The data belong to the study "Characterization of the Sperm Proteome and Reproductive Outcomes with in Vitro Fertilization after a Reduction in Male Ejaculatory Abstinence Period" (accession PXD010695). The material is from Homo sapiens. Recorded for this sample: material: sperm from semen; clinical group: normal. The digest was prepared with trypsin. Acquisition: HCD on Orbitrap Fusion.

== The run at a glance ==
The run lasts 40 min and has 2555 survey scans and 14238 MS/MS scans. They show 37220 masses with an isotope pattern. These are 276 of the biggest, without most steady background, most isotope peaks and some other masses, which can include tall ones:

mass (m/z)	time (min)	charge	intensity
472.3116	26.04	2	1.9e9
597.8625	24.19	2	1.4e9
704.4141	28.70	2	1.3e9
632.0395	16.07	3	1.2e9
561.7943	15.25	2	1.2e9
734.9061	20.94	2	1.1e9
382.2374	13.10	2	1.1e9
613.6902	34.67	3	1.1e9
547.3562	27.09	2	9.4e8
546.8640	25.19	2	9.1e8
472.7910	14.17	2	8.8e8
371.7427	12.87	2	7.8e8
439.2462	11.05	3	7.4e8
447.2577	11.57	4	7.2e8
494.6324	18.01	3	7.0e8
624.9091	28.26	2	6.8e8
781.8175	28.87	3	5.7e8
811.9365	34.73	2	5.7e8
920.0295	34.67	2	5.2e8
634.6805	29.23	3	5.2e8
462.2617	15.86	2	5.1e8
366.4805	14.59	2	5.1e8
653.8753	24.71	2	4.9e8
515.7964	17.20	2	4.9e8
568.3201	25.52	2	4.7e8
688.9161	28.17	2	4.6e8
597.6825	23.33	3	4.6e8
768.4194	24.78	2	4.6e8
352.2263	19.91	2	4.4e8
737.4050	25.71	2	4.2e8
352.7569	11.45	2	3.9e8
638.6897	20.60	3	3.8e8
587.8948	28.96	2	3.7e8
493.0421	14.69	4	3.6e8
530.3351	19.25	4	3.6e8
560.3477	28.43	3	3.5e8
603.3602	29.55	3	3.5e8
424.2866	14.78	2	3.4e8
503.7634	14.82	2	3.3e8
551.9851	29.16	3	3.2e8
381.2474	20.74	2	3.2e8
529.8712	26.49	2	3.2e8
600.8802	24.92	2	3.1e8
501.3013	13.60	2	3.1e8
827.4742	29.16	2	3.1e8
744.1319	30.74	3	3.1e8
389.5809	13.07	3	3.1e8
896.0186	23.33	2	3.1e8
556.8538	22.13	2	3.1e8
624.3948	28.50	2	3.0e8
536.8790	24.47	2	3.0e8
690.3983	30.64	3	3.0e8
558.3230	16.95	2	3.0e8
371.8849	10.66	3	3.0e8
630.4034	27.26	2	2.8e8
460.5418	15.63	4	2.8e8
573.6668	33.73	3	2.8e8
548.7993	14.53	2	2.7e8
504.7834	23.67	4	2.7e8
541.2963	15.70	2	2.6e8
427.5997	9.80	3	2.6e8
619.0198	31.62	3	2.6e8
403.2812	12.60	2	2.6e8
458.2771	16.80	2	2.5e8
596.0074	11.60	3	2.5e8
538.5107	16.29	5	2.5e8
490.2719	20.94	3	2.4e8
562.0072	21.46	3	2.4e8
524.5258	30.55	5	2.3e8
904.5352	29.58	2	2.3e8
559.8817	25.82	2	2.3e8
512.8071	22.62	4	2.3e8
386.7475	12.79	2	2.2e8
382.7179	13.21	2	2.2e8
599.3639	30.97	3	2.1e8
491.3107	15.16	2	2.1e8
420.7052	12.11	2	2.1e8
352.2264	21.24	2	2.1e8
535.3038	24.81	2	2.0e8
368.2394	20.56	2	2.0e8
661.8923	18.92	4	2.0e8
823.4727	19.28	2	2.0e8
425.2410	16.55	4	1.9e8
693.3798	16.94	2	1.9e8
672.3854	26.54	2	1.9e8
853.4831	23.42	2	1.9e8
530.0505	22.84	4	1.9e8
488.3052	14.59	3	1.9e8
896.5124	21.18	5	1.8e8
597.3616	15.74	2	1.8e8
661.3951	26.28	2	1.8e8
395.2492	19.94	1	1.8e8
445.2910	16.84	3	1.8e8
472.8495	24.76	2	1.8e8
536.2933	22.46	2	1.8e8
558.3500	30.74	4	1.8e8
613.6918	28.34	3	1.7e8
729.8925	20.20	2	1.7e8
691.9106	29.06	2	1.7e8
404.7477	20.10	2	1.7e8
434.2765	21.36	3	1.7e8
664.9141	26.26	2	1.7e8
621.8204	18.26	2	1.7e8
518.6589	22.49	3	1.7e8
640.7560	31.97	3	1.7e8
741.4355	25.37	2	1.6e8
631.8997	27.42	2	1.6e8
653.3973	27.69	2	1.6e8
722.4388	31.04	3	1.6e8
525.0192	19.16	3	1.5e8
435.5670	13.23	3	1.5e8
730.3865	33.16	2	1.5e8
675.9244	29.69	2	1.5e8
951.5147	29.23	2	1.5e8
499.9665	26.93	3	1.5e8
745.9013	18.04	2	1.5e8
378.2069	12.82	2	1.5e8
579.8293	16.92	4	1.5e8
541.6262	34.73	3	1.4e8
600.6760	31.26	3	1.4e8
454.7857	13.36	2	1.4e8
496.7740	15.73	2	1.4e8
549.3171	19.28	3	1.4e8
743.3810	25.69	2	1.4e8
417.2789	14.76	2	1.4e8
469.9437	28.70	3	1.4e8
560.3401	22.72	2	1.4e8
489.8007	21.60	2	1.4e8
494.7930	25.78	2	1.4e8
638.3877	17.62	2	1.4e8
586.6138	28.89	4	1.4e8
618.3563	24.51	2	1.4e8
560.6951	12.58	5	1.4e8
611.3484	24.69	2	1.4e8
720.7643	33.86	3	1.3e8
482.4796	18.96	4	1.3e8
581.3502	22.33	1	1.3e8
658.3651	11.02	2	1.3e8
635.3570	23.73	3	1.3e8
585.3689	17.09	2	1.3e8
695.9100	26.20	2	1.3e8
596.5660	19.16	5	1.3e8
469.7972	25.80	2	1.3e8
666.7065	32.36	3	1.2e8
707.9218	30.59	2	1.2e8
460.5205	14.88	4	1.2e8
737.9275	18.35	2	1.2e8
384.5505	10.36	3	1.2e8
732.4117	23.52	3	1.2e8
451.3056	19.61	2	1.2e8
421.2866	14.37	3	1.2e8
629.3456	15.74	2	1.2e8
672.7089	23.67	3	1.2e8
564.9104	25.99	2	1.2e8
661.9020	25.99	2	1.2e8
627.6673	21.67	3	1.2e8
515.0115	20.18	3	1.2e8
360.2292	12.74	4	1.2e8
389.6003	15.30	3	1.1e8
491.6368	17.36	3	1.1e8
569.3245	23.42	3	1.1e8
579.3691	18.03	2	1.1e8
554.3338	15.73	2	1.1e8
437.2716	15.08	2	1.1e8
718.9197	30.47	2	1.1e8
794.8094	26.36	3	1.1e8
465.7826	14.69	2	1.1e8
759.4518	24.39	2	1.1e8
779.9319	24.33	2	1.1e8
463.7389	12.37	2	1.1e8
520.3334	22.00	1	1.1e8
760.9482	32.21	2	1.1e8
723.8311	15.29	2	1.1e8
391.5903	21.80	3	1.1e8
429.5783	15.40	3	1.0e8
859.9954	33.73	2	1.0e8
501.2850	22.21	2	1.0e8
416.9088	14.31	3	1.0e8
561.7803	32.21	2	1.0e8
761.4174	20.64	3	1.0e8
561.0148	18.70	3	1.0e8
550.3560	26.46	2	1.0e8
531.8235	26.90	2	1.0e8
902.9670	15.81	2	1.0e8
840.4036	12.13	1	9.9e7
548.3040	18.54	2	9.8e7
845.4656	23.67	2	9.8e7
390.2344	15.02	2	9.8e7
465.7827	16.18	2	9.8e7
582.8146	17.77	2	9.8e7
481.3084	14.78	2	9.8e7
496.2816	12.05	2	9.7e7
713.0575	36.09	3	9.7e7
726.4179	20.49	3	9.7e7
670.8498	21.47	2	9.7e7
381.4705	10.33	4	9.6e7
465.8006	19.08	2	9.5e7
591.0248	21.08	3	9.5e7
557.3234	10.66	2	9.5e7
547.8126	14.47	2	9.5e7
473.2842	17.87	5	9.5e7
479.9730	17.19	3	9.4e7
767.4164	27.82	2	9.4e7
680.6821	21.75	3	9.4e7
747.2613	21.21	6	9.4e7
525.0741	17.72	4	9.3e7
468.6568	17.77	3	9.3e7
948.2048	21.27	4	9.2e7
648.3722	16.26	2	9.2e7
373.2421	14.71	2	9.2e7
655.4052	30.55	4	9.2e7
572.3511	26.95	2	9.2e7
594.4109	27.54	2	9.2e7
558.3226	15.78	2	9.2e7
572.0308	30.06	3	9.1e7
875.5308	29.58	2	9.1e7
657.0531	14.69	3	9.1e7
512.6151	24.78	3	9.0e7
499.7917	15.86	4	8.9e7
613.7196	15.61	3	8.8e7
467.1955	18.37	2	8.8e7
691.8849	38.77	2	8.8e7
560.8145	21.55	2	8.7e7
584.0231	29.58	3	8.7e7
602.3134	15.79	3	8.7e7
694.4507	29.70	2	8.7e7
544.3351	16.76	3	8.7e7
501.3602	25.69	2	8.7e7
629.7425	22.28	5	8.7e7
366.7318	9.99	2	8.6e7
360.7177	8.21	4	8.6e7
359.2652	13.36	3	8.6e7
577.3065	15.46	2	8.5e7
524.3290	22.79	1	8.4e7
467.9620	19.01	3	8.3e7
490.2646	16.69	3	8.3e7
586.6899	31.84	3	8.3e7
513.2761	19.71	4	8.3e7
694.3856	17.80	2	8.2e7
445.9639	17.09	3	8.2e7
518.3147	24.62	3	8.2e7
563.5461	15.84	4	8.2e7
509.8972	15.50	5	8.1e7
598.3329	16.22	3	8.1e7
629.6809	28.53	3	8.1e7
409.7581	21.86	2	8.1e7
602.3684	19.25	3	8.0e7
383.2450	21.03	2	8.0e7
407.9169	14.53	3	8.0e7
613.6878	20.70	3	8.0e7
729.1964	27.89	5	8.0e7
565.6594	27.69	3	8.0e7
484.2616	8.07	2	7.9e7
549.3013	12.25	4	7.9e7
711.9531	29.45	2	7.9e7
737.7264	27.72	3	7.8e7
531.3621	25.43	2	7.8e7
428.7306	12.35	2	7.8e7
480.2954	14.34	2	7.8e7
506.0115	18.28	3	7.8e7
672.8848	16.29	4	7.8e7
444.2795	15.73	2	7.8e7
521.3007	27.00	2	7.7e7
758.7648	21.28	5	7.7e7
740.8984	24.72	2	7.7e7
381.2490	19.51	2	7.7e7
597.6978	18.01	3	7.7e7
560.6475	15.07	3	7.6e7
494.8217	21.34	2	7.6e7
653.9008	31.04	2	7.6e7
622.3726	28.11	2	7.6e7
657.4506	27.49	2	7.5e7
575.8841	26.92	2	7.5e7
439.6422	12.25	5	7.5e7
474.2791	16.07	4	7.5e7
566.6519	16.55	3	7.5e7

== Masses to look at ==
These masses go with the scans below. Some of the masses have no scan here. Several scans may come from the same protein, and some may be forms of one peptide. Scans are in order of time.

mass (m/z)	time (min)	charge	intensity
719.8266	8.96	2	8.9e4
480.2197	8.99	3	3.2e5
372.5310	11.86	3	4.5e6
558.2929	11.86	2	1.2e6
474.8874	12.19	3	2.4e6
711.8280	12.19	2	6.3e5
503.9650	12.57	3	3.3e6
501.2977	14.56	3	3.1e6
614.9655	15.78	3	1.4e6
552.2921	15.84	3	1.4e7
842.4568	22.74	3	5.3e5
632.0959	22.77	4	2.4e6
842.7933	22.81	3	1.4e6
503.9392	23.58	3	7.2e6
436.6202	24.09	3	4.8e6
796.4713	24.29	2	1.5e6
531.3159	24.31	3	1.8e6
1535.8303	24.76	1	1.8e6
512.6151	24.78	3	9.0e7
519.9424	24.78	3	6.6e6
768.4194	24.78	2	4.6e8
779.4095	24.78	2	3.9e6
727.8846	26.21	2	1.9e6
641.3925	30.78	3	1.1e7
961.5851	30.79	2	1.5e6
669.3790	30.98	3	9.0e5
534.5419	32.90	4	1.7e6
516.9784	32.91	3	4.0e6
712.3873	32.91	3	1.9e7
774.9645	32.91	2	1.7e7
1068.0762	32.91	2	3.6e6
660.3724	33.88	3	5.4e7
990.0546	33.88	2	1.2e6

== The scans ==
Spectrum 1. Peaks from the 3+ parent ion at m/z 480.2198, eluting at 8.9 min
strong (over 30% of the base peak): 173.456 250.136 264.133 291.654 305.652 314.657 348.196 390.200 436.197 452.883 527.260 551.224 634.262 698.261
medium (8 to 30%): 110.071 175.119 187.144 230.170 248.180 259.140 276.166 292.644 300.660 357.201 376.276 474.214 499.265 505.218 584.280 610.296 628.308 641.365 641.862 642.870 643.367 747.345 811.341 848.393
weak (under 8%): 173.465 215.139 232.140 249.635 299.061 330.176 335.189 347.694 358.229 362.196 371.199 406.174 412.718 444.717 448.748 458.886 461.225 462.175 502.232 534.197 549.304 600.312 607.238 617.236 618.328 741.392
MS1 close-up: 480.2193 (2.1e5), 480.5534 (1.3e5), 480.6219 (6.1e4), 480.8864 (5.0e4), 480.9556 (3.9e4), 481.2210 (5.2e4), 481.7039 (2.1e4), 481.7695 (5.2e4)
Interpretation: [TMT6plex]-C[Carbamidomethyl]HTIM[Oxidation]N[Deamidated]C[Carbamidomethyl]TR
Est. probability: 99%
Source protein: Succinate dehydrogenase [ubiquinone] iron-sulfur subunit, mitochondrial (SDHB, P21912)
Peak annotations: 110.07: immonium H; 175.12: y1; 187.14: int TI-CO; 215.14: int TI; 230.17: intact tag; 259.14: y2-NH3; 264.13: b2++; 276.17: y2; 305.65: b3-H2O++; 314.66: b3++; 362.20: b4-H2O++; 371.20: b4++; 390.20: b1; 406.17: y6++; 436.20: y3; 444.72: b5++; 458.89: precursor-CH4SO+++; 474.21: precursor-H2O+++; 499.27: a2; 502.23: b6++; 527.26: b2; 534.20: y4-NH3; 551.22: y4; 600.31: a3; 610.30: b3-H2O; 628.31: b3; 634.26: y5-CH4SO; 698.26: y5; 741.39: b4; 747.35: y6-CH4SO; 811.34: y6; 848.39: y7-CH4SO

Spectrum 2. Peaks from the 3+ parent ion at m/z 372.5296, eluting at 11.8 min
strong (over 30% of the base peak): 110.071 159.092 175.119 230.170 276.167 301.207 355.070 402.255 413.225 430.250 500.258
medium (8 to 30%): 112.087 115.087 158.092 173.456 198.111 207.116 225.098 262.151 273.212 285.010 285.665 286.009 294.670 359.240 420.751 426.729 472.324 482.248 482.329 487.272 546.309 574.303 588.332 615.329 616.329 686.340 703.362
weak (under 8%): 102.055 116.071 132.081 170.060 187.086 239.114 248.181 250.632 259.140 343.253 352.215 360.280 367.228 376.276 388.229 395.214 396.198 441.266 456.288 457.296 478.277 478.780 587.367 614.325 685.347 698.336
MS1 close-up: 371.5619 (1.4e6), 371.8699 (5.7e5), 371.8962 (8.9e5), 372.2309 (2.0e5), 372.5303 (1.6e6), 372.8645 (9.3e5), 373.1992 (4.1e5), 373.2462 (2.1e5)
Interpretation: [TMT6plex]-AEWSHTR
Est. probability: 90%
Source protein: Conserved oligomeric Golgi complex subunit 5 (COG5, Q9UP83)
Peak annotations: 102.06: immonium E; 110.07: immonium H; 112.09: immonium R-NH3; 158.09: y1-NH3; 159.09: immonium W; 175.12: y1; 198.11: y3-H2O++; 207.12: y3++; 225.10: int SH; 230.17: intact tag; 239.11: int HT; 250.63: y4++; 259.14: y2-NH3; 273.21: a1; 276.17: y2; 301.21: b1; 395.21: y3-H2O; 396.20: y3-NH3; 402.26: a2; 413.23: y3; 430.25: b2; 482.25: y4-H2O; 500.26: y4; 588.33: a3; 616.33: b3; 685.35: b4-H2O; 686.34: y5; 703.36: b4

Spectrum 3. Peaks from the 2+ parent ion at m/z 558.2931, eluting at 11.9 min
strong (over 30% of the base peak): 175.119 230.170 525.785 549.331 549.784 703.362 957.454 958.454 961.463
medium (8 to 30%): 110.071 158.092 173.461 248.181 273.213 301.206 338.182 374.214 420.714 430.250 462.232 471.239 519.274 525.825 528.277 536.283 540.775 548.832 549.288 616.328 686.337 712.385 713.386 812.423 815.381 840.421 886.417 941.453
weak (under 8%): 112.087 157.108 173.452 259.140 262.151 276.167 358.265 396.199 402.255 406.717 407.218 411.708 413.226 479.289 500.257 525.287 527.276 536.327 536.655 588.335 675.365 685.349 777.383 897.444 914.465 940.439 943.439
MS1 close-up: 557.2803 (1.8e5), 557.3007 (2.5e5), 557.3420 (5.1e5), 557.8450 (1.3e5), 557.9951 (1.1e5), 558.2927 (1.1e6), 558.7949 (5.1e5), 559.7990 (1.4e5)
Same neutral mass as scan 2, in a different charge state and at about the same time. Shared peaks include that scan's b2, b3, b4, y1, y2, y3, y4 and y5.
Interpretation: [TMT6plex]-AEWSHTR
Est. probability: 99%
Source protein: Conserved oligomeric Golgi complex subunit 5 (COG5, Q9UP83)
Peak annotations: 110.07: immonium H; 112.09: immonium R-NH3; 157.11: y1-H2O; 158.09: y1-NH3; 175.12: y1; 230.17: intact tag; 259.14: y2-NH3; 273.21: a1; 276.17: y2; 301.21: b1; 396.20: y3-NH3; 402.26: a2; 411.71: b5-H2O++; 413.23: y3; 420.71: b5++; 430.25: b2; 462.23: b6-H2O++; 471.24: b6++; 500.26: y4; 549.29: precursor-H2O++; 549.78: precursor-NH3++; 588.34: a3; 616.33: b3; 675.37: a4; 685.35: b4-H2O; 686.34: y5; 703.36: b4; 812.42: a5; 815.38: y6; 840.42: b5

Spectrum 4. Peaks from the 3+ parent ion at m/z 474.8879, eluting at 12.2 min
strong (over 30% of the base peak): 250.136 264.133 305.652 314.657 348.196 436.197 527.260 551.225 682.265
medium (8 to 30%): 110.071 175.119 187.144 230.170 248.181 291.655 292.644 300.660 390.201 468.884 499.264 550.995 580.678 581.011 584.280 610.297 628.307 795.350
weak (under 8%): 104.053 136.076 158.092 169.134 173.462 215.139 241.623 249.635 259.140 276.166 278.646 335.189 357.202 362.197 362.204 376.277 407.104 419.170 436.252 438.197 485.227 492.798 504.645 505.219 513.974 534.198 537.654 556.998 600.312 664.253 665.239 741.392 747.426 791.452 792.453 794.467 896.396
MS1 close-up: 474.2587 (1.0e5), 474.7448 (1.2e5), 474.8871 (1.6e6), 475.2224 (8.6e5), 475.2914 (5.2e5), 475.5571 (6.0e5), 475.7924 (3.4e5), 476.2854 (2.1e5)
Compared with scan 1, the neutral mass is about 16.00 Da lighter. Shared peaks include that scan's b2++, b3, b3++, b4, y1, y2, y3 and y4. Shifted by that mass: scan 1's y5 to 682.27, y6 to 795.35.
Interpretation: [TMT6plex]-C[Carbamidomethyl]HTIMN[Deamidated]C[Carbamidomethyl]TR
Est. probability: 99%
Source protein: Succinate dehydrogenase [ubiquinone] iron-sulfur subunit, mitochondrial (SDHB, P21912)
Peak annotations: 104.05: immonium M; 110.07: immonium H; 158.09: y1-NH3; 175.12: y1; 187.14: int TI-CO; 215.14: int TI; 230.17: intact tag; 259.14: y2-NH3; 264.13: b2++; 276.17: y2; 305.65: b3-H2O++; 314.66: b3++; 362.20: b4-H2O++; 362.20: a1; 390.20: b1; 407.10: int MN[Deamidated]C[Carbamidomethyl]; 419.17: y3-NH3; 436.20: y3; 468.88: precursor-H2O+++; 485.23: b6-H2O++; 499.26: a2; 527.26: b2; 534.20: y4-NH3; 551.23: y4; 600.31: a3; 610.30: b3-H2O; 628.31: b3; 664.25: y5-H2O; 665.24: y5-NH3; 682.27: y5; 741.39: b4; 795.35: y6; 896.40: y7

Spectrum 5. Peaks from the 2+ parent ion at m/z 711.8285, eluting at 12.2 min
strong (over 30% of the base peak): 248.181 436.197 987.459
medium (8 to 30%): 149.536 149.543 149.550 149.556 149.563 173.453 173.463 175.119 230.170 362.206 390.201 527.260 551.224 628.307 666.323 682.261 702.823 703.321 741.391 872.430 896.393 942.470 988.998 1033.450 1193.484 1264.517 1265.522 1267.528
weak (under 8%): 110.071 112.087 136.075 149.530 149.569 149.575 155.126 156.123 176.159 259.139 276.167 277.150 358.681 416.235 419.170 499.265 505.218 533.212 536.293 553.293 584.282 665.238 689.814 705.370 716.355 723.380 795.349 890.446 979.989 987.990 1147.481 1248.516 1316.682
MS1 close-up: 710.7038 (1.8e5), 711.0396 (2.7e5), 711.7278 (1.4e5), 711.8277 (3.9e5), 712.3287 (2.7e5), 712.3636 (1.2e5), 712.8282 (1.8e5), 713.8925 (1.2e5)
The same neutral mass as scan 4, at another charge and at about the same time. Recurring here: that scan's b4, y1, y2, y3, y4, y5, y6 and y7.
Interpretation: [TMT6plex]-C[Carbamidomethyl]HTIMN[Deamidated]C[Carbamidomethyl]TR
Est. probability: 99%
Source protein: Succinate dehydrogenase [ubiquinone] iron-sulfur subunit, mitochondrial (SDHB, P21912)
Peak annotations: 110.07: immonium H; 112.09: immonium R-NH3; 175.12: y1; 230.17: intact tag; 259.14: y2-NH3; 276.17: y2; 362.21: a1; 390.20: b1; 419.17: y3-NH3; 436.20: y3; 499.27: a2; 527.26: b2; 533.21: y4-H2O; 551.22: y4; 628.31: b3; 665.24: y5-NH3; 682.26: y5; 702.82: precursor-H2O++; 703.32: precursor-NH3++; 723.38: b4-H2O; 741.39: b4; 795.35: y6; 872.43: b5; 896.39: y7; 987.46: b6; 1033.45: y8; 1147.48: b7

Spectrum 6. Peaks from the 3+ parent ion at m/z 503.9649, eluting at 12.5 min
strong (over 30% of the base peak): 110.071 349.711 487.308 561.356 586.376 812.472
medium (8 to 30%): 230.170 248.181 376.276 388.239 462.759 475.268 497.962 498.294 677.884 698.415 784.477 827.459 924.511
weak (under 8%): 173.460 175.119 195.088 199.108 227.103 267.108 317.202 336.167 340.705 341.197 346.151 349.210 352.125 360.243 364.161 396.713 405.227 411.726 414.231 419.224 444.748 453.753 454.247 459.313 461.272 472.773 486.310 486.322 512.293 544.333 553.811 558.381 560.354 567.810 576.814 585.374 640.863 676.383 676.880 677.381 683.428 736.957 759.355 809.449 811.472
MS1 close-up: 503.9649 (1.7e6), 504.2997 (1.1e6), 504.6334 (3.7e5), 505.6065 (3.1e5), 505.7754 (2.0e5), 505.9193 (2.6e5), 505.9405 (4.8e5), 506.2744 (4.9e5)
Interpretation: [TMT6plex]-SAVVPEHGQK[TMT6plex]
Est. probability: 99%
Source protein: Testis-expressed protein 44 (TEX44, Q53QW1)
Peak annotations: 110.07: immonium H; 195.09: int HG; 199.11: int PE-CO; 227.10: int PE; 230.17: intact tag; 267.11: int EH; 317.20: b1; 341.20: y4-NH3++; 346.15: int PEH-H2O; 349.71: y4++; 360.24: a2; 364.16: int PEH; 376.28: y1; 388.24: b2; 405.23: y5-H2O++; 414.23: y5++; 453.75: y6-H2O++; 454.25: y6-NH3++; 459.31: a3; 462.76: y6++; 475.27: b7++; 486.32: y2-H2O; 487.31: b3; 497.96: precursor-H2O+++; 498.29: precursor-NH3+++; 512.29: y7++; 544.33: y3-NH3; 558.38: a4; 561.36: y3; 567.81: b9++; 586.38: b4; 683.43: b5; 698.42: y4; 784.48: a6; 809.45: y5-H2O; 812.47: b6; 827.46: y5; 924.51: y6

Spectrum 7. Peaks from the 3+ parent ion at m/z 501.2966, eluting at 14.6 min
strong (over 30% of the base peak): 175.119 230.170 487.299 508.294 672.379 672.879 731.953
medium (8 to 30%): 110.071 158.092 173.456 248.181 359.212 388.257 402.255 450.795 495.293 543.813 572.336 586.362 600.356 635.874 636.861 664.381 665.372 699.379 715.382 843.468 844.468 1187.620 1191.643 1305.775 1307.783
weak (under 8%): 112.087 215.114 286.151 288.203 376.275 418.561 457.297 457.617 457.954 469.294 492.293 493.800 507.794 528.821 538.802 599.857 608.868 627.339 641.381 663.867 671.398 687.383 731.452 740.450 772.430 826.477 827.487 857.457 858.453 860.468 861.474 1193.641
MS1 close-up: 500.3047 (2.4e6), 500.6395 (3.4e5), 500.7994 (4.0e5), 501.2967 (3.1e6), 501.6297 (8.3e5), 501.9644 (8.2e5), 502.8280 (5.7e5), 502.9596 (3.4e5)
Interpretation: [TMT6plex]-ESK[TMT6plex]PDALAGR
Est. probability: 99%
Source protein: E3 ubiquitin-protein ligase HACE1 (HACE1, Q8IYU2)
Peak annotations: 112.09: immonium R-NH3; 158.09: y1-NH3; 175.12: y1; 215.11: y2-NH3; 230.17: intact tag; 286.15: y3-NH3; 359.21: b1; 402.26: b3++; 487.30: y5; 495.29: precursor-H2O+++; 508.29: b5++; 528.82: y8++; 543.81: b6++; 572.34: y9++; 600.36: b7++; 635.87: b8++; 641.38: int K[TMT6plex]PDA; 664.38: b9++; 699.38: y7

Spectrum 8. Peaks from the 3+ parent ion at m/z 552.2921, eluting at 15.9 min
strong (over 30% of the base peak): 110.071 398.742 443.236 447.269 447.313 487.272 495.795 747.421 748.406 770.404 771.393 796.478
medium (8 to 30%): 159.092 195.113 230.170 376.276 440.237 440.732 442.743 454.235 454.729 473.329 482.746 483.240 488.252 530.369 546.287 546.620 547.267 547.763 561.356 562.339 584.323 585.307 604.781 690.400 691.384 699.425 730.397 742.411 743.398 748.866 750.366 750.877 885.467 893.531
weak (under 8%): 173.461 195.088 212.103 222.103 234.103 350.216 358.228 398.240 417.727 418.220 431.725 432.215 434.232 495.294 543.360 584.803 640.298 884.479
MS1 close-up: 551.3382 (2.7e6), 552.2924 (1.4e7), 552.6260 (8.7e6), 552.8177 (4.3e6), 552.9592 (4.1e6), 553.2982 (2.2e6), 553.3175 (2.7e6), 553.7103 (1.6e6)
Interpretation: unassigned

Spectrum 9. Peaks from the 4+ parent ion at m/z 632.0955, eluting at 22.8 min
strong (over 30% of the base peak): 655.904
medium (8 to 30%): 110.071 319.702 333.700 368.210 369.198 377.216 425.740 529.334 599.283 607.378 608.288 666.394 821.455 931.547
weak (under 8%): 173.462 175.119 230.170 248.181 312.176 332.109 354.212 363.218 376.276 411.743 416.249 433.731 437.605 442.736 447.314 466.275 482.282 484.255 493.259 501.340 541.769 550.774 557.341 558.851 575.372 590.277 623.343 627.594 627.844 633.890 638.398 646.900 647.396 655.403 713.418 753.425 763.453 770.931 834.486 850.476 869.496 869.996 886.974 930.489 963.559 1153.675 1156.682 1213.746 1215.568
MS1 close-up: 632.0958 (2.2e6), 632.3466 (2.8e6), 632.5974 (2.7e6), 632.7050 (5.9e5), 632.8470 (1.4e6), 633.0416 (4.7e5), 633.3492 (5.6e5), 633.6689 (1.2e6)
Interpretation: [TMT6plex]-WLHSMTDDPPTTK[TMT6plex]PLTAR
Est. probability: 99%
Source protein: NADH dehydrogenase [ubiquinone] 1 alpha subcomplex subunit 12 (NDUFA12, Q9UI09)
Peak annotations: 110.07: immonium H; 175.12: y1; 230.17: intact tag; 332.11: int TDD; 333.70: b3++; 368.21: b4-H2O++; 377.22: b4++; 416.25: b1; 433.73: b5-H2O++; 437.61: y10+++; 442.74: b5++; 484.26: b6-H2O++; 493.26: b6++; 501.34: a2; 529.33: b2; 541.77: b7-H2O++; 550.77: b7++; 557.34: y5; 558.85: y8++; 599.28: b8-H2O++; 607.38: y9++; 608.29: b8++; 627.59: precursor-H2O++++; 627.84: precursor-NH3++++; 638.40: a3; 646.90: y10-H2O++; 647.40: y10-NH3++; 655.90: y10++; 666.39: b3; 713.42: y11++; 753.43: b4; 770.93: y12++; 821.46: y13++; 886.97: y14++; 930.49: y15++; 1213.75: y9; 1215.57: b8
Looks chimeric with: [TMT6plex]-GAHQNIIPASTGAAK[TMT6plex] (3+), giving 376.28: y1; 447.31: y2; 575.37: y4; 623.34: b4; 763.45: y6; 834.49: y7; 850.48: b6; 931.55: y8; 963.56: b7

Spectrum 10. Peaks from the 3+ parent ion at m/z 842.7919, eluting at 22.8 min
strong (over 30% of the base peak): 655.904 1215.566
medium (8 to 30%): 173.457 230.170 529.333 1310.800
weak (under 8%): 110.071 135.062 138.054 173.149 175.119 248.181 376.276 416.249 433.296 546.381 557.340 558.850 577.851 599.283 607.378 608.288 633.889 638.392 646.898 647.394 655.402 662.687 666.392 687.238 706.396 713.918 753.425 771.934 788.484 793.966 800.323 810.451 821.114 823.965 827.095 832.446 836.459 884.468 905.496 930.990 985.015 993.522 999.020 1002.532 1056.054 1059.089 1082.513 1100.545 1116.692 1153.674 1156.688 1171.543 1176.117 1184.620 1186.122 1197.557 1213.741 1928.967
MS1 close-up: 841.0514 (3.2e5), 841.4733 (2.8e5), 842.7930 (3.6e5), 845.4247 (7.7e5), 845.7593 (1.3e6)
Interpretation: [TMT6plex]-WLHSMTDDPPTTK[TMT6plex]PLTAR with an M+1 precursor
Est. probability: 99%
Source protein: NADH dehydrogenase [ubiquinone] 1 alpha subcomplex subunit 12 (NDUFA12, Q9UI09)
Peak annotations: 110.07: immonium H; 175.12: y1; 230.17: intact tag; 416.25: b1; 529.33: b2; 557.34: y5; 558.85: y8++; 599.28: b8-H2O++; 607.38: y9++; 608.29: b8++; 638.39: a3; 646.90: y10-H2O++; 647.39: y10-NH3++; 655.90: y10++; 666.39: b3; 753.43: b4; 836.46: precursor-H2O+++; 884.47: b5; 985.02: b13++; 999.02: y16++; 1100.55: b7; 1116.69: y8; 1176.12: b17++; 1197.56: b8-H2O; 1213.74: y9; 1215.57: b8; 1310.80: y10

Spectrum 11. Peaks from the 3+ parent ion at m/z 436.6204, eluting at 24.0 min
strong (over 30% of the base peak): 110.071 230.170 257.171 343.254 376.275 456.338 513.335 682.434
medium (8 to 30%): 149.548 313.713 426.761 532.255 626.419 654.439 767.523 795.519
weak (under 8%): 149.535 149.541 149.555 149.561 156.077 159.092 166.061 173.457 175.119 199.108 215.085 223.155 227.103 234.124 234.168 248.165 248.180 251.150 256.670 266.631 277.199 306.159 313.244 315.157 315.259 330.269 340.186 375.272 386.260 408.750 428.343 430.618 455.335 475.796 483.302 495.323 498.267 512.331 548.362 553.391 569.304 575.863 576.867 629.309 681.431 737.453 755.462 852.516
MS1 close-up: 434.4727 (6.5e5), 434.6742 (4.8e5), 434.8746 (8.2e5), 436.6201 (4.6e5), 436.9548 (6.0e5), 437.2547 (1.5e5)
Interpretation: [TMT6plex]-LLPELHK[TMT6plex]
Est. probability: 99%
Source protein: Long-chain fatty acid transport protein 4 (SLC27A4, Q6P1M0)
Peak annotations: 110.07: immonium H; 199.11: int PE-CO; 223.16: int LH-CO; 227.10: int PE; 230.17: intact tag; 251.15: int LH; 257.17: y2++; 313.71: y3++; 315.26: a1; 340.19: int LPE; 343.25: b1; 376.28: y1; 426.76: y5++; 428.34: a2; 430.62: precursor-H2O+++; 456.34: b2; 483.30: y6++; 495.32: y2-H2O; 513.34: y2; 553.39: b3; 626.42: y3; 654.44: a4; 682.43: b4; 737.45: y4-H2O; 755.46: y4; 767.52: a5; 795.52: b5; 852.52: y5

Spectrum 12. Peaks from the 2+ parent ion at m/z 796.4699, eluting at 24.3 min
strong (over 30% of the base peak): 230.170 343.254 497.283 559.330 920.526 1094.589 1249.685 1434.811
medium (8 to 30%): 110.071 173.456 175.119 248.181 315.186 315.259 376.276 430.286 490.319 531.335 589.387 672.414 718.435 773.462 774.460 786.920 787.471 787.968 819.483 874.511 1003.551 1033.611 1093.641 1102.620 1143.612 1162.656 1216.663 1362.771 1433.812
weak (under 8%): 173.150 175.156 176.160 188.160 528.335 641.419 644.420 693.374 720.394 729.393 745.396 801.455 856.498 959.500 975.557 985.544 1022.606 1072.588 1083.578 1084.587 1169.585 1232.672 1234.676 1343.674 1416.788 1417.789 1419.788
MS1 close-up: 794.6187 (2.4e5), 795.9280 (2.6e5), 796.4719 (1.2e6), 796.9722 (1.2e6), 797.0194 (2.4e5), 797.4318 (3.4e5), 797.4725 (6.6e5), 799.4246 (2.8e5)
Interpretation: [TMT6plex]-ISELTTEVNK[TMT6plex]
Est. probability: 99%
Source protein: Intraflagellar transport protein 74 homolog (IFT74, Q96LB3)
Peak annotations: 230.17: intact tag; 315.26: a1; 343.25: b1; 376.28: y1; 430.29: b2; 490.32: y2; 531.34: a3; 559.33: b3; 589.39: y3; 644.42: a4; 672.41: b4; 718.44: y4; 773.46: b5; 787.47: precursor-H2O++; 787.97: precursor-H2O++ iso1; 819.48: y5; 856.50: b6-H2O; 874.51: b6; 920.53: y6; 975.56: a7; 985.54: b7-H2O; 1003.55: b7; 1033.61: y7; 1102.62: b8; 1162.66: y8; 1216.66: b9; 1249.69: y9
Looks chimeric with: [TMT6plex]-NLALC[Carbamidomethyl]PANHAPLQEAAVIPR (3+), giving 175.12: y1; 528.34: b3; 641.42: b4; 801.46: b5; 1083.58: b8; 1093.64: y10

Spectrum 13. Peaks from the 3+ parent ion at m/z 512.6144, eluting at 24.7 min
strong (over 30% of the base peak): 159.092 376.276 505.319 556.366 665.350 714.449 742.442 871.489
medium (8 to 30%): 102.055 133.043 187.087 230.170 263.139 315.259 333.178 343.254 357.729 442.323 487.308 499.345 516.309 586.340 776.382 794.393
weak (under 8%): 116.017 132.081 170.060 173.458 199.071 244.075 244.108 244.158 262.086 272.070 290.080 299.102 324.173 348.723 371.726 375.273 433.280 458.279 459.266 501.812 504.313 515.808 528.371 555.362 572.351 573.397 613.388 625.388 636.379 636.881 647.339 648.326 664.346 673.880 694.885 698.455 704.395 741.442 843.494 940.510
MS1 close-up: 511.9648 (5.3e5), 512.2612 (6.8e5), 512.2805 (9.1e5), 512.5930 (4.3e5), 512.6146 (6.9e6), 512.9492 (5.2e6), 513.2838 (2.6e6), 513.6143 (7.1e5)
Interpretation: [TMT6plex]-IVGGWEC[Carbamidomethyl]EK[TMT6plex]
Est. probability: 99%
Source protein: Prostate-specific antigen (KLK3, P07288) (or a close relative)
Peak annotations: 102.06: immonium E; 133.04: immonium C(cam); 159.09: immonium W; 230.17: intact tag; 244.11: int GW; 244.16: y2-H2O++; 262.09: int EC[Carbamidomethyl]-CO; 272.07: int EC[Carbamidomethyl]-H2O; 290.08: int EC[Carbamidomethyl]; 315.26: a1; 324.17: y3-H2O++; 333.18: y3++; 343.25: b1; 376.28: y1; 442.32: b2; 487.31: y2-H2O; 499.35: b3; 505.32: y2; 528.37: a4; 556.37: b4; 647.34: y3-H2O; 648.33: y3-NH3; 665.35: y3; 714.45: a5; 742.44: b5; 776.38: y4-H2O; 794.39: y4; 843.49: a6; 871.49: b6

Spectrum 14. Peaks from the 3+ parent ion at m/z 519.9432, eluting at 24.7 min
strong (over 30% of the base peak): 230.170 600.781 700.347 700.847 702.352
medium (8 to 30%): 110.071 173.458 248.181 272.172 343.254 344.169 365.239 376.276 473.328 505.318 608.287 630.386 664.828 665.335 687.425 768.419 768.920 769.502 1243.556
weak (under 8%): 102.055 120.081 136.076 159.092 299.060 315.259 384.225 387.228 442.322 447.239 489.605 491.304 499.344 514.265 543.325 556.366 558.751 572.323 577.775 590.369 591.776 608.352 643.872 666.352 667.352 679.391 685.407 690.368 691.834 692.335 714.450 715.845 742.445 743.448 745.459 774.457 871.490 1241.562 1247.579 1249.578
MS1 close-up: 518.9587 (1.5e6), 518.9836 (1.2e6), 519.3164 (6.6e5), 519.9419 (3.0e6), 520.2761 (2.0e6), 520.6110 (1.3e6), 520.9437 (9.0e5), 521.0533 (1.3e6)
Against scan 13, the neutral mass is about 21.99 Da heavier. Recurring here: scan 13's b1, b2, b3, b4, b5, b6 and y1. Moved by the same mass, divided by the ion's charge: that scan's y3++ to 344.17.
Interpretation: [TMT6plex]-IVGGWEC[Carbamidomethyl]EK[TMT6plex] with a sodium ion in place of a proton (+21.982 Da); the site is not settled
Est. probability: 90%
Source protein: Prostate-specific antigen (KLK3, P07288) (or a close relative)
Peak annotations: 102.06: immonium E; 159.09: immonium W; 230.17: intact tag; 315.26: a1; 343.25: b1; 344.17: y3++; 376.28: y1; 442.32: b2; 499.34: b3; 514.27: precursor-NH3+++; 556.37: b4; 558.75: y7++; 608.29: y8++; 714.45: a5; 742.45: b5; 871.49: b6

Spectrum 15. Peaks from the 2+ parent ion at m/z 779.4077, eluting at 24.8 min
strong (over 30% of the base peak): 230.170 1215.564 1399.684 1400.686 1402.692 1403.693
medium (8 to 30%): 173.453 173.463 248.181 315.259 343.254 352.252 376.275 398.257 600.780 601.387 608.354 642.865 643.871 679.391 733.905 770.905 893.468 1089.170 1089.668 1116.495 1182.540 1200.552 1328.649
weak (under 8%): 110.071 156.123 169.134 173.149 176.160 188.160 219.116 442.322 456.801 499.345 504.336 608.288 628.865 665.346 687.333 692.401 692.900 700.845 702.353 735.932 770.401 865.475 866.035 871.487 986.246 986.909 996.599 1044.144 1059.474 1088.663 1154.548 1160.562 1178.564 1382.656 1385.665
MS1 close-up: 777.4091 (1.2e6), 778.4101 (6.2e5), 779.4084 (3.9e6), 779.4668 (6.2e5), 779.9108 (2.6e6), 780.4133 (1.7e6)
Same neutral mass as scan 14, at another charge and at about the same time. A modification may sit on another residue here, which would move the fragments between the two sites. Recurring here: scan 14's b1, b2, b3, y1 and y8++.
Interpretation: [TMT6plex]-IVGGWEC[Carbamidomethyl]EK[TMT6plex], carrying a sodium ion in place of a proton (+21.982 Da) at an undetermined site
Est. probability: 90%
Source protein: Prostate-specific antigen (KLK3, P07288) (or a close relative)
Peak annotations: 230.17: intact tag; 315.26: a1; 343.25: b1; 376.28: y1; 442.32: b2; 499.35: b3; 608.29: y8++; 665.35: y3; 770.40: precursor-H2O++; 770.91: precursor-H2O++ iso1; 865.48: a6; 893.47: b6; 1059.47: y6; 1116.50: y7; 1154.55: a8; 1182.54: b8; 1215.56: y8

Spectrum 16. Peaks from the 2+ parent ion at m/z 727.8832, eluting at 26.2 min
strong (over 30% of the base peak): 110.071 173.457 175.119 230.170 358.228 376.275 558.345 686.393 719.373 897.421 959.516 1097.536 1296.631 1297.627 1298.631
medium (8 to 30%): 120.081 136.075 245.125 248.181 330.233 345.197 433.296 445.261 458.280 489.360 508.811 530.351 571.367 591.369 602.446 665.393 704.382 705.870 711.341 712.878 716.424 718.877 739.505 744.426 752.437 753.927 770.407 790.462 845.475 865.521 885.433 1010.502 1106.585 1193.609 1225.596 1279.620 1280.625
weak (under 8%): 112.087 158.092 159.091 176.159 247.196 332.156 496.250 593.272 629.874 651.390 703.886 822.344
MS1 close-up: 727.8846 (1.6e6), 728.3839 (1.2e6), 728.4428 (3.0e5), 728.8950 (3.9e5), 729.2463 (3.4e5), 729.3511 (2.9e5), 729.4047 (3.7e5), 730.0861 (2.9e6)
Interpretation: [TMT6plex]-QSIWTNFSSR
Est. probability: 99%
Source protein: Long-chain fatty acid transport protein 4 (SLC27A4, Q6P1M0)
Peak annotations: 112.09: immonium R-NH3; 120.08: immonium F; 158.09: y1-NH3; 159.09: immonium W; 175.12: y1; 230.17: intact tag; 245.13: y2-NH3; 330.23: a1; 332.16: y3-NH3; 358.23: b1; 445.26: b2; 496.25: y4; 530.35: a3; 558.35: b3; 593.27: y5-NH3; 711.34: y6; 716.42: a4; 718.88: precursor-H2O++; 719.37: precursor-NH3++; 744.43: b4; 845.48: b5; 897.42: y7; 959.52: b6; 1010.50: y8; 1097.54: y9; 1106.59: b7; 1193.61: b8

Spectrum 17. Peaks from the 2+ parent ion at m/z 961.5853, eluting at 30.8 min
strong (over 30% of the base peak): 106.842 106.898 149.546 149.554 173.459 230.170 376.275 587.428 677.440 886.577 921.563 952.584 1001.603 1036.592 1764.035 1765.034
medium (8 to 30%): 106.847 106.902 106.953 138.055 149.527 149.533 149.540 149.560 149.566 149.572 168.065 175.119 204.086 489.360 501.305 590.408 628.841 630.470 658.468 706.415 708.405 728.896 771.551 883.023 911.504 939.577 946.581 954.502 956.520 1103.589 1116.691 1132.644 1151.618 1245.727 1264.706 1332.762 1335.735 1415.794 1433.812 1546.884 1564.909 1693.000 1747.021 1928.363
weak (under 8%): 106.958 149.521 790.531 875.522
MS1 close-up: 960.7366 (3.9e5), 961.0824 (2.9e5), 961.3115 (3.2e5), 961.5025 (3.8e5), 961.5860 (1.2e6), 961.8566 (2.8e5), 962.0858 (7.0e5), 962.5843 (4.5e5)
Interpretation: [TMT6plex]-K[TMT6plex]ALDDMISTLK[TMT6plex]
Est. probability: 99%
Source protein: T-complex protein 1 subunit gamma (CCT3, P49368)
Peak annotations: 230.17: intact tag; 376.28: y1; 489.36: y2; 501.31: b5++; 587.43: b1; 590.41: y3; 630.47: a2; 658.47: b2; 677.44: y4; 708.41: b9-H2O++; 771.55: b3; 790.53: y5; 886.58: b4; 921.56: y6; 952.58: precursor-H2O++; 1001.60: b5; 1036.59: y7; 1132.64: b6; 1151.62: y8; 1245.73: b7; 1264.71: y9; 1332.76: b8; 1335.74: y10; 1415.79: b9-H2O; 1433.81: b9; 1546.88: b10

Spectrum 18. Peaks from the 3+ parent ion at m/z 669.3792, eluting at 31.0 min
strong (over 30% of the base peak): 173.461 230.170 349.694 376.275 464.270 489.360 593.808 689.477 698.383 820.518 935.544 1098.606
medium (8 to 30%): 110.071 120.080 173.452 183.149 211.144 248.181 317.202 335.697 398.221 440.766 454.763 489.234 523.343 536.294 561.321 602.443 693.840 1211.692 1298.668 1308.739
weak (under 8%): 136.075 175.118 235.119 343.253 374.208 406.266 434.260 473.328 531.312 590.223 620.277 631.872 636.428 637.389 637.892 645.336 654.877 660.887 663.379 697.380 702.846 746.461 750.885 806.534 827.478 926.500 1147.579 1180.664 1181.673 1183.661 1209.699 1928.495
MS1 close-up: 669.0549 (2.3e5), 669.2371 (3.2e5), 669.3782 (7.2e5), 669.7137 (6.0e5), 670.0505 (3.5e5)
Interpretation: [TMT6plex]-SFPHPLYDMSLLK[TMT6plex]
Est. probability: 99%
Source protein: Prostate-specific antigen (KLK3, P07288)
Peak annotations: 110.07: immonium H; 120.08: immonium F; 136.08: immonium Y; 183.15: int PL-CO; 211.14: int PL; 230.17: intact tag; 235.12: int PH; 317.20: b1; 349.69: b4++; 374.21: int PLY; 376.28: y1; 398.22: b5++; 454.76: b6++; 464.27: b2; 489.23: int PLYD; 489.36: y2; 536.29: b7++; 561.32: b3; 593.81: b8++; 602.44: y3; 620.28: int PLYDM; 654.88: y9++; 663.38: precursor-H2O+++; 689.48: y4; 693.84: b10-H2O++; 698.38: b4; 702.85: b10++; 820.52: y5; 935.54: y6; 1098.61: y7; 1211.69: y8; 1308.74: y9

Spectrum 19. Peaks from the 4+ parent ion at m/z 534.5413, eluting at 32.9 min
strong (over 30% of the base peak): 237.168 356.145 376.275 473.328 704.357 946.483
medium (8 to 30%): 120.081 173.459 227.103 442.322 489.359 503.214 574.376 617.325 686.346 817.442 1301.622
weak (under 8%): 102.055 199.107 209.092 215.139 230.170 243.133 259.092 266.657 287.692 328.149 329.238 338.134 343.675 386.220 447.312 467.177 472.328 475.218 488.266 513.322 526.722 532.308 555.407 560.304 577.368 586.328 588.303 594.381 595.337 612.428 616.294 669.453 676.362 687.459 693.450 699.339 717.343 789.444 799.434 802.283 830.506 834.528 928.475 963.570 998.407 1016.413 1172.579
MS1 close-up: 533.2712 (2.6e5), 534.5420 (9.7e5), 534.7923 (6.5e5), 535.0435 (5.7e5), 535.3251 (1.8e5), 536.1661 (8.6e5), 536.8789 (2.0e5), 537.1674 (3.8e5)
Interpretation: [TMT6plex]-SGWGSIEPEEFLTPK[TMT6plex]
Est. probability: 99%
Source protein: Prostate-specific antigen (KLK3, P07288)
Peak annotations: 102.06: immonium E; 120.08: immonium F; 199.11: int TP; 209.09: int EP-H2O; 215.14: int LT; 227.10: int EP; 230.17: intact tag; 237.17: y2++; 243.13: int IE; 259.09: int EE; 287.69: y3++; 338.13: int EPE-H2O; 356.15: int EPE; 376.28: y1; 473.33: y2; 503.21: int PEEF; 532.31: a3; 560.30: b3; 574.38: y3; 586.33: y8-H2O++; 595.34: y8++; 616.29: int PEEFL; 617.33: b4; 669.45: y4-H2O; 676.36: a5; 686.35: b5-H2O; 687.46: y4; 704.36: b5; 717.34: int PEEFLT; 789.44: a6; 799.43: b6-H2O; 817.44: b6; 834.53: y5; 928.48: b7-H2O; 946.48: b7; 963.57: y6; 1172.58: b9; 1301.62: b10

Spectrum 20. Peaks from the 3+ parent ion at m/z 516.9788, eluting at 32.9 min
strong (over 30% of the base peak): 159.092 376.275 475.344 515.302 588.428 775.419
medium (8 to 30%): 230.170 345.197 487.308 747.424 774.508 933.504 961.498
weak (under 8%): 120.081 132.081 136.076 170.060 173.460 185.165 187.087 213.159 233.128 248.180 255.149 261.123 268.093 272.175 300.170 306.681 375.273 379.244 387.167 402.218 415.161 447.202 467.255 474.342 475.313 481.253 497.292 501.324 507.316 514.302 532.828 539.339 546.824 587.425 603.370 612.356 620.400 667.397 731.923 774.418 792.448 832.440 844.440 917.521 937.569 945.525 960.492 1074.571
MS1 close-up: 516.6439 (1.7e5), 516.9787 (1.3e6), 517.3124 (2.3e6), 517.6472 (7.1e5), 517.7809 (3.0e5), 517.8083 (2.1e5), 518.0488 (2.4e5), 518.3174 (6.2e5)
Interpretation: [TMT6plex]-N[Deamidated]GIPYWIVK[TMT6plex]
Est. probability: 99%
Source protein: Pro-cathepsin H (CTSH, P09668)
Peak annotations: 136.08: immonium Y; 159.09: immonium W; 185.17: int IV-CO; 213.16: int IV; 230.17: intact tag; 233.13: int PY-CO; 261.12: int PY; 272.18: int WI-CO; 300.17: int WI; 345.20: b1; 376.28: y1; 379.24: y4-NH3++; 402.22: b2; 447.20: int PYW; 475.34: y2; 487.31: a3; 497.29: b3-H2O; 515.30: b3; 588.43: y3; 612.36: b4; 747.42: a5; 774.51: y4; 775.42: b5; 933.50: a6; 937.57: y5; 961.50: b6

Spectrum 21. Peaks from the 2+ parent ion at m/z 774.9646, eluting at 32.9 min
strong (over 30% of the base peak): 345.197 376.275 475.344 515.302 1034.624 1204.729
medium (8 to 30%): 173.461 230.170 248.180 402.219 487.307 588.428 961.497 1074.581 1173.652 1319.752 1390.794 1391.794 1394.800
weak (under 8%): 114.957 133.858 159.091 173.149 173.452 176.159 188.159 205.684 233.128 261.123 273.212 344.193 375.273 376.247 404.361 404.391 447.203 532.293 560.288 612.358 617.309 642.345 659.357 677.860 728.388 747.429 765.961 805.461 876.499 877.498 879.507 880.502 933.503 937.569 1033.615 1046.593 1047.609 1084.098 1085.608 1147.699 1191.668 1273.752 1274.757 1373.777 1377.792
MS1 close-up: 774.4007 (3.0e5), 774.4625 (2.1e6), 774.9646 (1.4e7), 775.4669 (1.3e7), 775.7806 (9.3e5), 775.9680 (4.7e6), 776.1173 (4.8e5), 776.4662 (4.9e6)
The same neutral mass as scan 20, in a different charge state and at about the same time. Recurring here: that scan's b2, b3, b4, b6, y1, y2, y3 and y5.
Interpretation: [TMT6plex]-N[Deamidated]GIPYWIVK[TMT6plex]
Est. probability: 99%
Source protein: Pro-cathepsin H (CTSH, P09668)
Peak annotations: 159.09: immonium W; 230.17: intact tag; 233.13: int PY-CO; 261.12: int PY; 345.20: b1; 376.28: y1; 402.22: b2; 447.20: int PYW; 475.34: y2; 487.31: a3; 515.30: b3; 560.29: int IPYW; 588.43: y3; 612.36: b4; 659.36: int PYWIV; 765.96: precursor-H2O++; 933.50: a6; 937.57: y5; 961.50: b6; 1034.62: y6; 1046.59: a7; 1074.58: b7; 1147.70: y7; 1173.65: b8; 1204.73: y8

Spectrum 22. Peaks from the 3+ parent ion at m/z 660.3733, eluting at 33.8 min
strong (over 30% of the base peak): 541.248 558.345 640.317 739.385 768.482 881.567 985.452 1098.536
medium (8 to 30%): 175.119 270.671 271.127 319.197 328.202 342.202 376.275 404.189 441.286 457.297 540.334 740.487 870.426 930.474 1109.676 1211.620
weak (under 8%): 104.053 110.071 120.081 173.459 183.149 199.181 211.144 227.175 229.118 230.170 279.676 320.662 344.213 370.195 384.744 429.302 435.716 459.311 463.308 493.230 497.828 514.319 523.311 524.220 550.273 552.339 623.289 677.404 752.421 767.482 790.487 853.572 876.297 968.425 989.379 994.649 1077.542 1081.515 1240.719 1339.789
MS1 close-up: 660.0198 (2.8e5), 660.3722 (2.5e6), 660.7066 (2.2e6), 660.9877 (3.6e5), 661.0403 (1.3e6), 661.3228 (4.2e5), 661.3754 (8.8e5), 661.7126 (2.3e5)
Interpretation: [TMT6plex]-NITPLLLDMVVHNDR
Est. probability: 99%
Source protein: Histone H2A-Bbd type 1 (H2AB1, P0C5Y9) (or a close relative)
Peak annotations: 104.05: immonium M; 110.07: immonium H; 175.12: y1; 183.15: int PL-CO; 199.18: int LL-CO; 211.14: int PL; 227.18: int LL; 229.12: int LD; 230.17: intact tag; 271.13: y4++; 320.66: y5++; 342.20: int LLD; 344.21: b1; 370.20: y6++; 404.19: y3; 429.30: a2; 435.72: y7++; 457.30: b2; 493.23: y8++; 524.22: y4-NH3; 540.33: b3-H2O; 541.25: y4; 552.34: int PLLLD; 558.35: b3; 623.29: y5-NH3; 640.32: y5; 739.39: y6; 740.49: a5; 768.48: b5; 853.57: a6; 870.43: y7; 881.57: b6; 968.43: y8-NH3; 985.45: y8; 994.65: b7; 1081.52: y9-NH3; 1098.54: y9; 1109.68: b8; 1211.62: y10; 1240.72: b9; 1339.79: b10

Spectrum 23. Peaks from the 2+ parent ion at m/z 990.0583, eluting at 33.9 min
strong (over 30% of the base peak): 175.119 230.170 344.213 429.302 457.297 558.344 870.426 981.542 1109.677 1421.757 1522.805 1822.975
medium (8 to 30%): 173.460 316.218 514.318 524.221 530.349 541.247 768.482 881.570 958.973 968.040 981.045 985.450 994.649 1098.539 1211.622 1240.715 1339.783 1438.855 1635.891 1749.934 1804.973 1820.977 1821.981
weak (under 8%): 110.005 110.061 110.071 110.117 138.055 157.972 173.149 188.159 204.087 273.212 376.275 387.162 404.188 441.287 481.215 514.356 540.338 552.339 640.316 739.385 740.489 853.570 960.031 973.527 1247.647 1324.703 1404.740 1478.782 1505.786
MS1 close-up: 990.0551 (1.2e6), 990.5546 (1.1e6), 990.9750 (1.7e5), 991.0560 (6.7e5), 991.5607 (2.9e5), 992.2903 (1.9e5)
The same neutral mass as scan 22, at another charge and at about the same time. Recurring here: that scan's y3, y4, y5, y6, y7, y8, y9 and y10.
Interpretation: [TMT6plex]-NITPLLLDMVVHNDR
Est. probability: 90%
Source protein: Histone H2A-Bbd type 1 (H2AB1, P0C5Y9) (or a close relative)
Peak annotations: 110.07: immonium H; 175.12: y1; 230.17: intact tag; 316.22: a1; 344.21: b1; 387.16: y3-NH3; 404.19: y3; 429.30: a2; 457.30: b2; 524.22: y4-NH3; 530.35: a3; 540.34: b3-H2O; 541.25: y4; 552.34: int PLLLD; 558.34: b3; 640.32: y5; 739.39: y6; 740.49: a5; 768.48: b5; 853.57: a6; 870.43: y7; 881.57: b6; 981.05: precursor-H2O++; 981.54: precursor-NH3++; 985.45: y8; 994.65: b7; 1098.54: y9; 1109.68: b8; 1211.62: y10; 1240.72: b9; 1324.70: y11; 1339.78: b10; 1404.74: y12-NH3; 1421.76: y12; 1438.86: b11; 1505.79: y13-NH3; 1522.81: y13; 1635.89: y14; 1804.97: b14

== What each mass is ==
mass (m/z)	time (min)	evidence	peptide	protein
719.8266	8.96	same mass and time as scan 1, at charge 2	[TMT6plex]-C[Carbamidomethyl]HTIM[Oxidation]N[Deamidated]C[Carbamidomethyl]TR	SDHB
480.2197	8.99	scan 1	[TMT6plex]-C[Carbamidomethyl]HTIM[Oxidation]N[Deamidated]C[Carbamidomethyl]TR	SDHB
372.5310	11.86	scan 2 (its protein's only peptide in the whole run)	[TMT6plex]-AEWSHTR	COG5 (rests on one peptide)
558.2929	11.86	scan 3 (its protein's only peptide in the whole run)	[TMT6plex]-AEWSHTR	COG5 (rests on one peptide)
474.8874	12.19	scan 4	[TMT6plex]-C[Carbamidomethyl]HTIMN[Deamidated]C[Carbamidomethyl]TR	SDHB
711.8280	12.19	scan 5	[TMT6plex]-C[Carbamidomethyl]HTIMN[Deamidated]C[Carbamidomethyl]TR	SDHB
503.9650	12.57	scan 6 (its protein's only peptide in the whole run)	[TMT6plex]-SAVVPEHGQK[TMT6plex]	TEX44 (rests on one peptide)
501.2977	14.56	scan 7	[TMT6plex]-ESK[TMT6plex]PDALAGR	HACE1
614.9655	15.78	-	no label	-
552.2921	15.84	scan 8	no label	-
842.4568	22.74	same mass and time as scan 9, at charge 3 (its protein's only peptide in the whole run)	[TMT6plex]-WLHSMTDDPPTTK[TMT6plex]PLTAR	NDUFA12 (rests on one peptide)
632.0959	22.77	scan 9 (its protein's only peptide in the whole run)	[TMT6plex]-WLHSMTDDPPTTK[TMT6plex]PLTAR	NDUFA12 (rests on one peptide)
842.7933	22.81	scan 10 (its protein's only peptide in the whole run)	[TMT6plex]-WLHSMTDDPPTTK[TMT6plex]PLTAR with an M+1 precursor	NDUFA12 (rests on one peptide)
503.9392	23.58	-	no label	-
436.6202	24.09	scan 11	[TMT6plex]-LLPELHK[TMT6plex]	SLC27A4
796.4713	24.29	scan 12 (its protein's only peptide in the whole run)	[TMT6plex]-ISELTTEVNK[TMT6plex]	IFT74 (rests on one peptide)
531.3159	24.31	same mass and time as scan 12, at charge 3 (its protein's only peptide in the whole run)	[TMT6plex]-ISELTTEVNK[TMT6plex]	IFT74 (rests on one peptide)
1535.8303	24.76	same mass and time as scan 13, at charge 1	[TMT6plex]-IVGGWEC[Carbamidomethyl]EK[TMT6plex]	KLK3 (or a close relative)
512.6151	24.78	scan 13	[TMT6plex]-IVGGWEC[Carbamidomethyl]EK[TMT6plex]	KLK3 (or a close relative)
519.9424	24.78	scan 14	[TMT6plex]-IVGGWEC[Carbamidomethyl]EK[TMT6plex] and a sodium ion in place of a proton (+21.982 Da), position not fixed by the fragments	KLK3 (or a close relative)
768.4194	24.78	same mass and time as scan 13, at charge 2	[TMT6plex]-IVGGWEC[Carbamidomethyl]EK[TMT6plex]	KLK3 (or a close relative)
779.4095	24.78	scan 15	[TMT6plex]-IVGGWEC[Carbamidomethyl]EK[TMT6plex], carrying a sodium ion in place of a proton (+21.982 Da) at an undetermined site	KLK3 (or a close relative)
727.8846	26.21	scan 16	[TMT6plex]-QSIWTNFSSR	SLC27A4
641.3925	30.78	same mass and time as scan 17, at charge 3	[TMT6plex]-K[TMT6plex]ALDDMISTLK[TMT6plex]	CCT3
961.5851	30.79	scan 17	[TMT6plex]-K[TMT6plex]ALDDMISTLK[TMT6plex]	CCT3
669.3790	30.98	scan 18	[TMT6plex]-SFPHPLYDMSLLK[TMT6plex]	KLK3
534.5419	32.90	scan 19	[TMT6plex]-SGWGSIEPEEFLTPK[TMT6plex]	KLK3
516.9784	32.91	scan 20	[TMT6plex]-N[Deamidated]GIPYWIVK[TMT6plex]	CTSH
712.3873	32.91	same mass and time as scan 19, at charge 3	[TMT6plex]-SGWGSIEPEEFLTPK[TMT6plex]	KLK3
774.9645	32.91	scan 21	[TMT6plex]-N[Deamidated]GIPYWIVK[TMT6plex]	CTSH
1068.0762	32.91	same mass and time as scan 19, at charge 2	[TMT6plex]-SGWGSIEPEEFLTPK[TMT6plex]	KLK3
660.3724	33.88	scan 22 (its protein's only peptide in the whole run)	[TMT6plex]-NITPLLLDMVVHNDR	H2AB1 (or a close relative) (rests on one peptide)
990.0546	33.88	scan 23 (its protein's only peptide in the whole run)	[TMT6plex]-NITPLLLDMVVHNDR	H2AB1 (or a close relative) (rests on one peptide)

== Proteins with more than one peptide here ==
- Scans 11 and 16: 2 peptides of Long-chain fatty acid transport protein 4 (SLC27A4, Q6P1M0). These scans cover residues 365-374 and 584-590 of its 643 residues.
- Scans 13, 14, 15, 18 and 19: 3 peptides of Prostate-specific antigen (KLK3, P07288). These scans cover residues 25-33, 95-107 and 155-169 of its 261 residues. 1 of the peptides could also come from a close relative.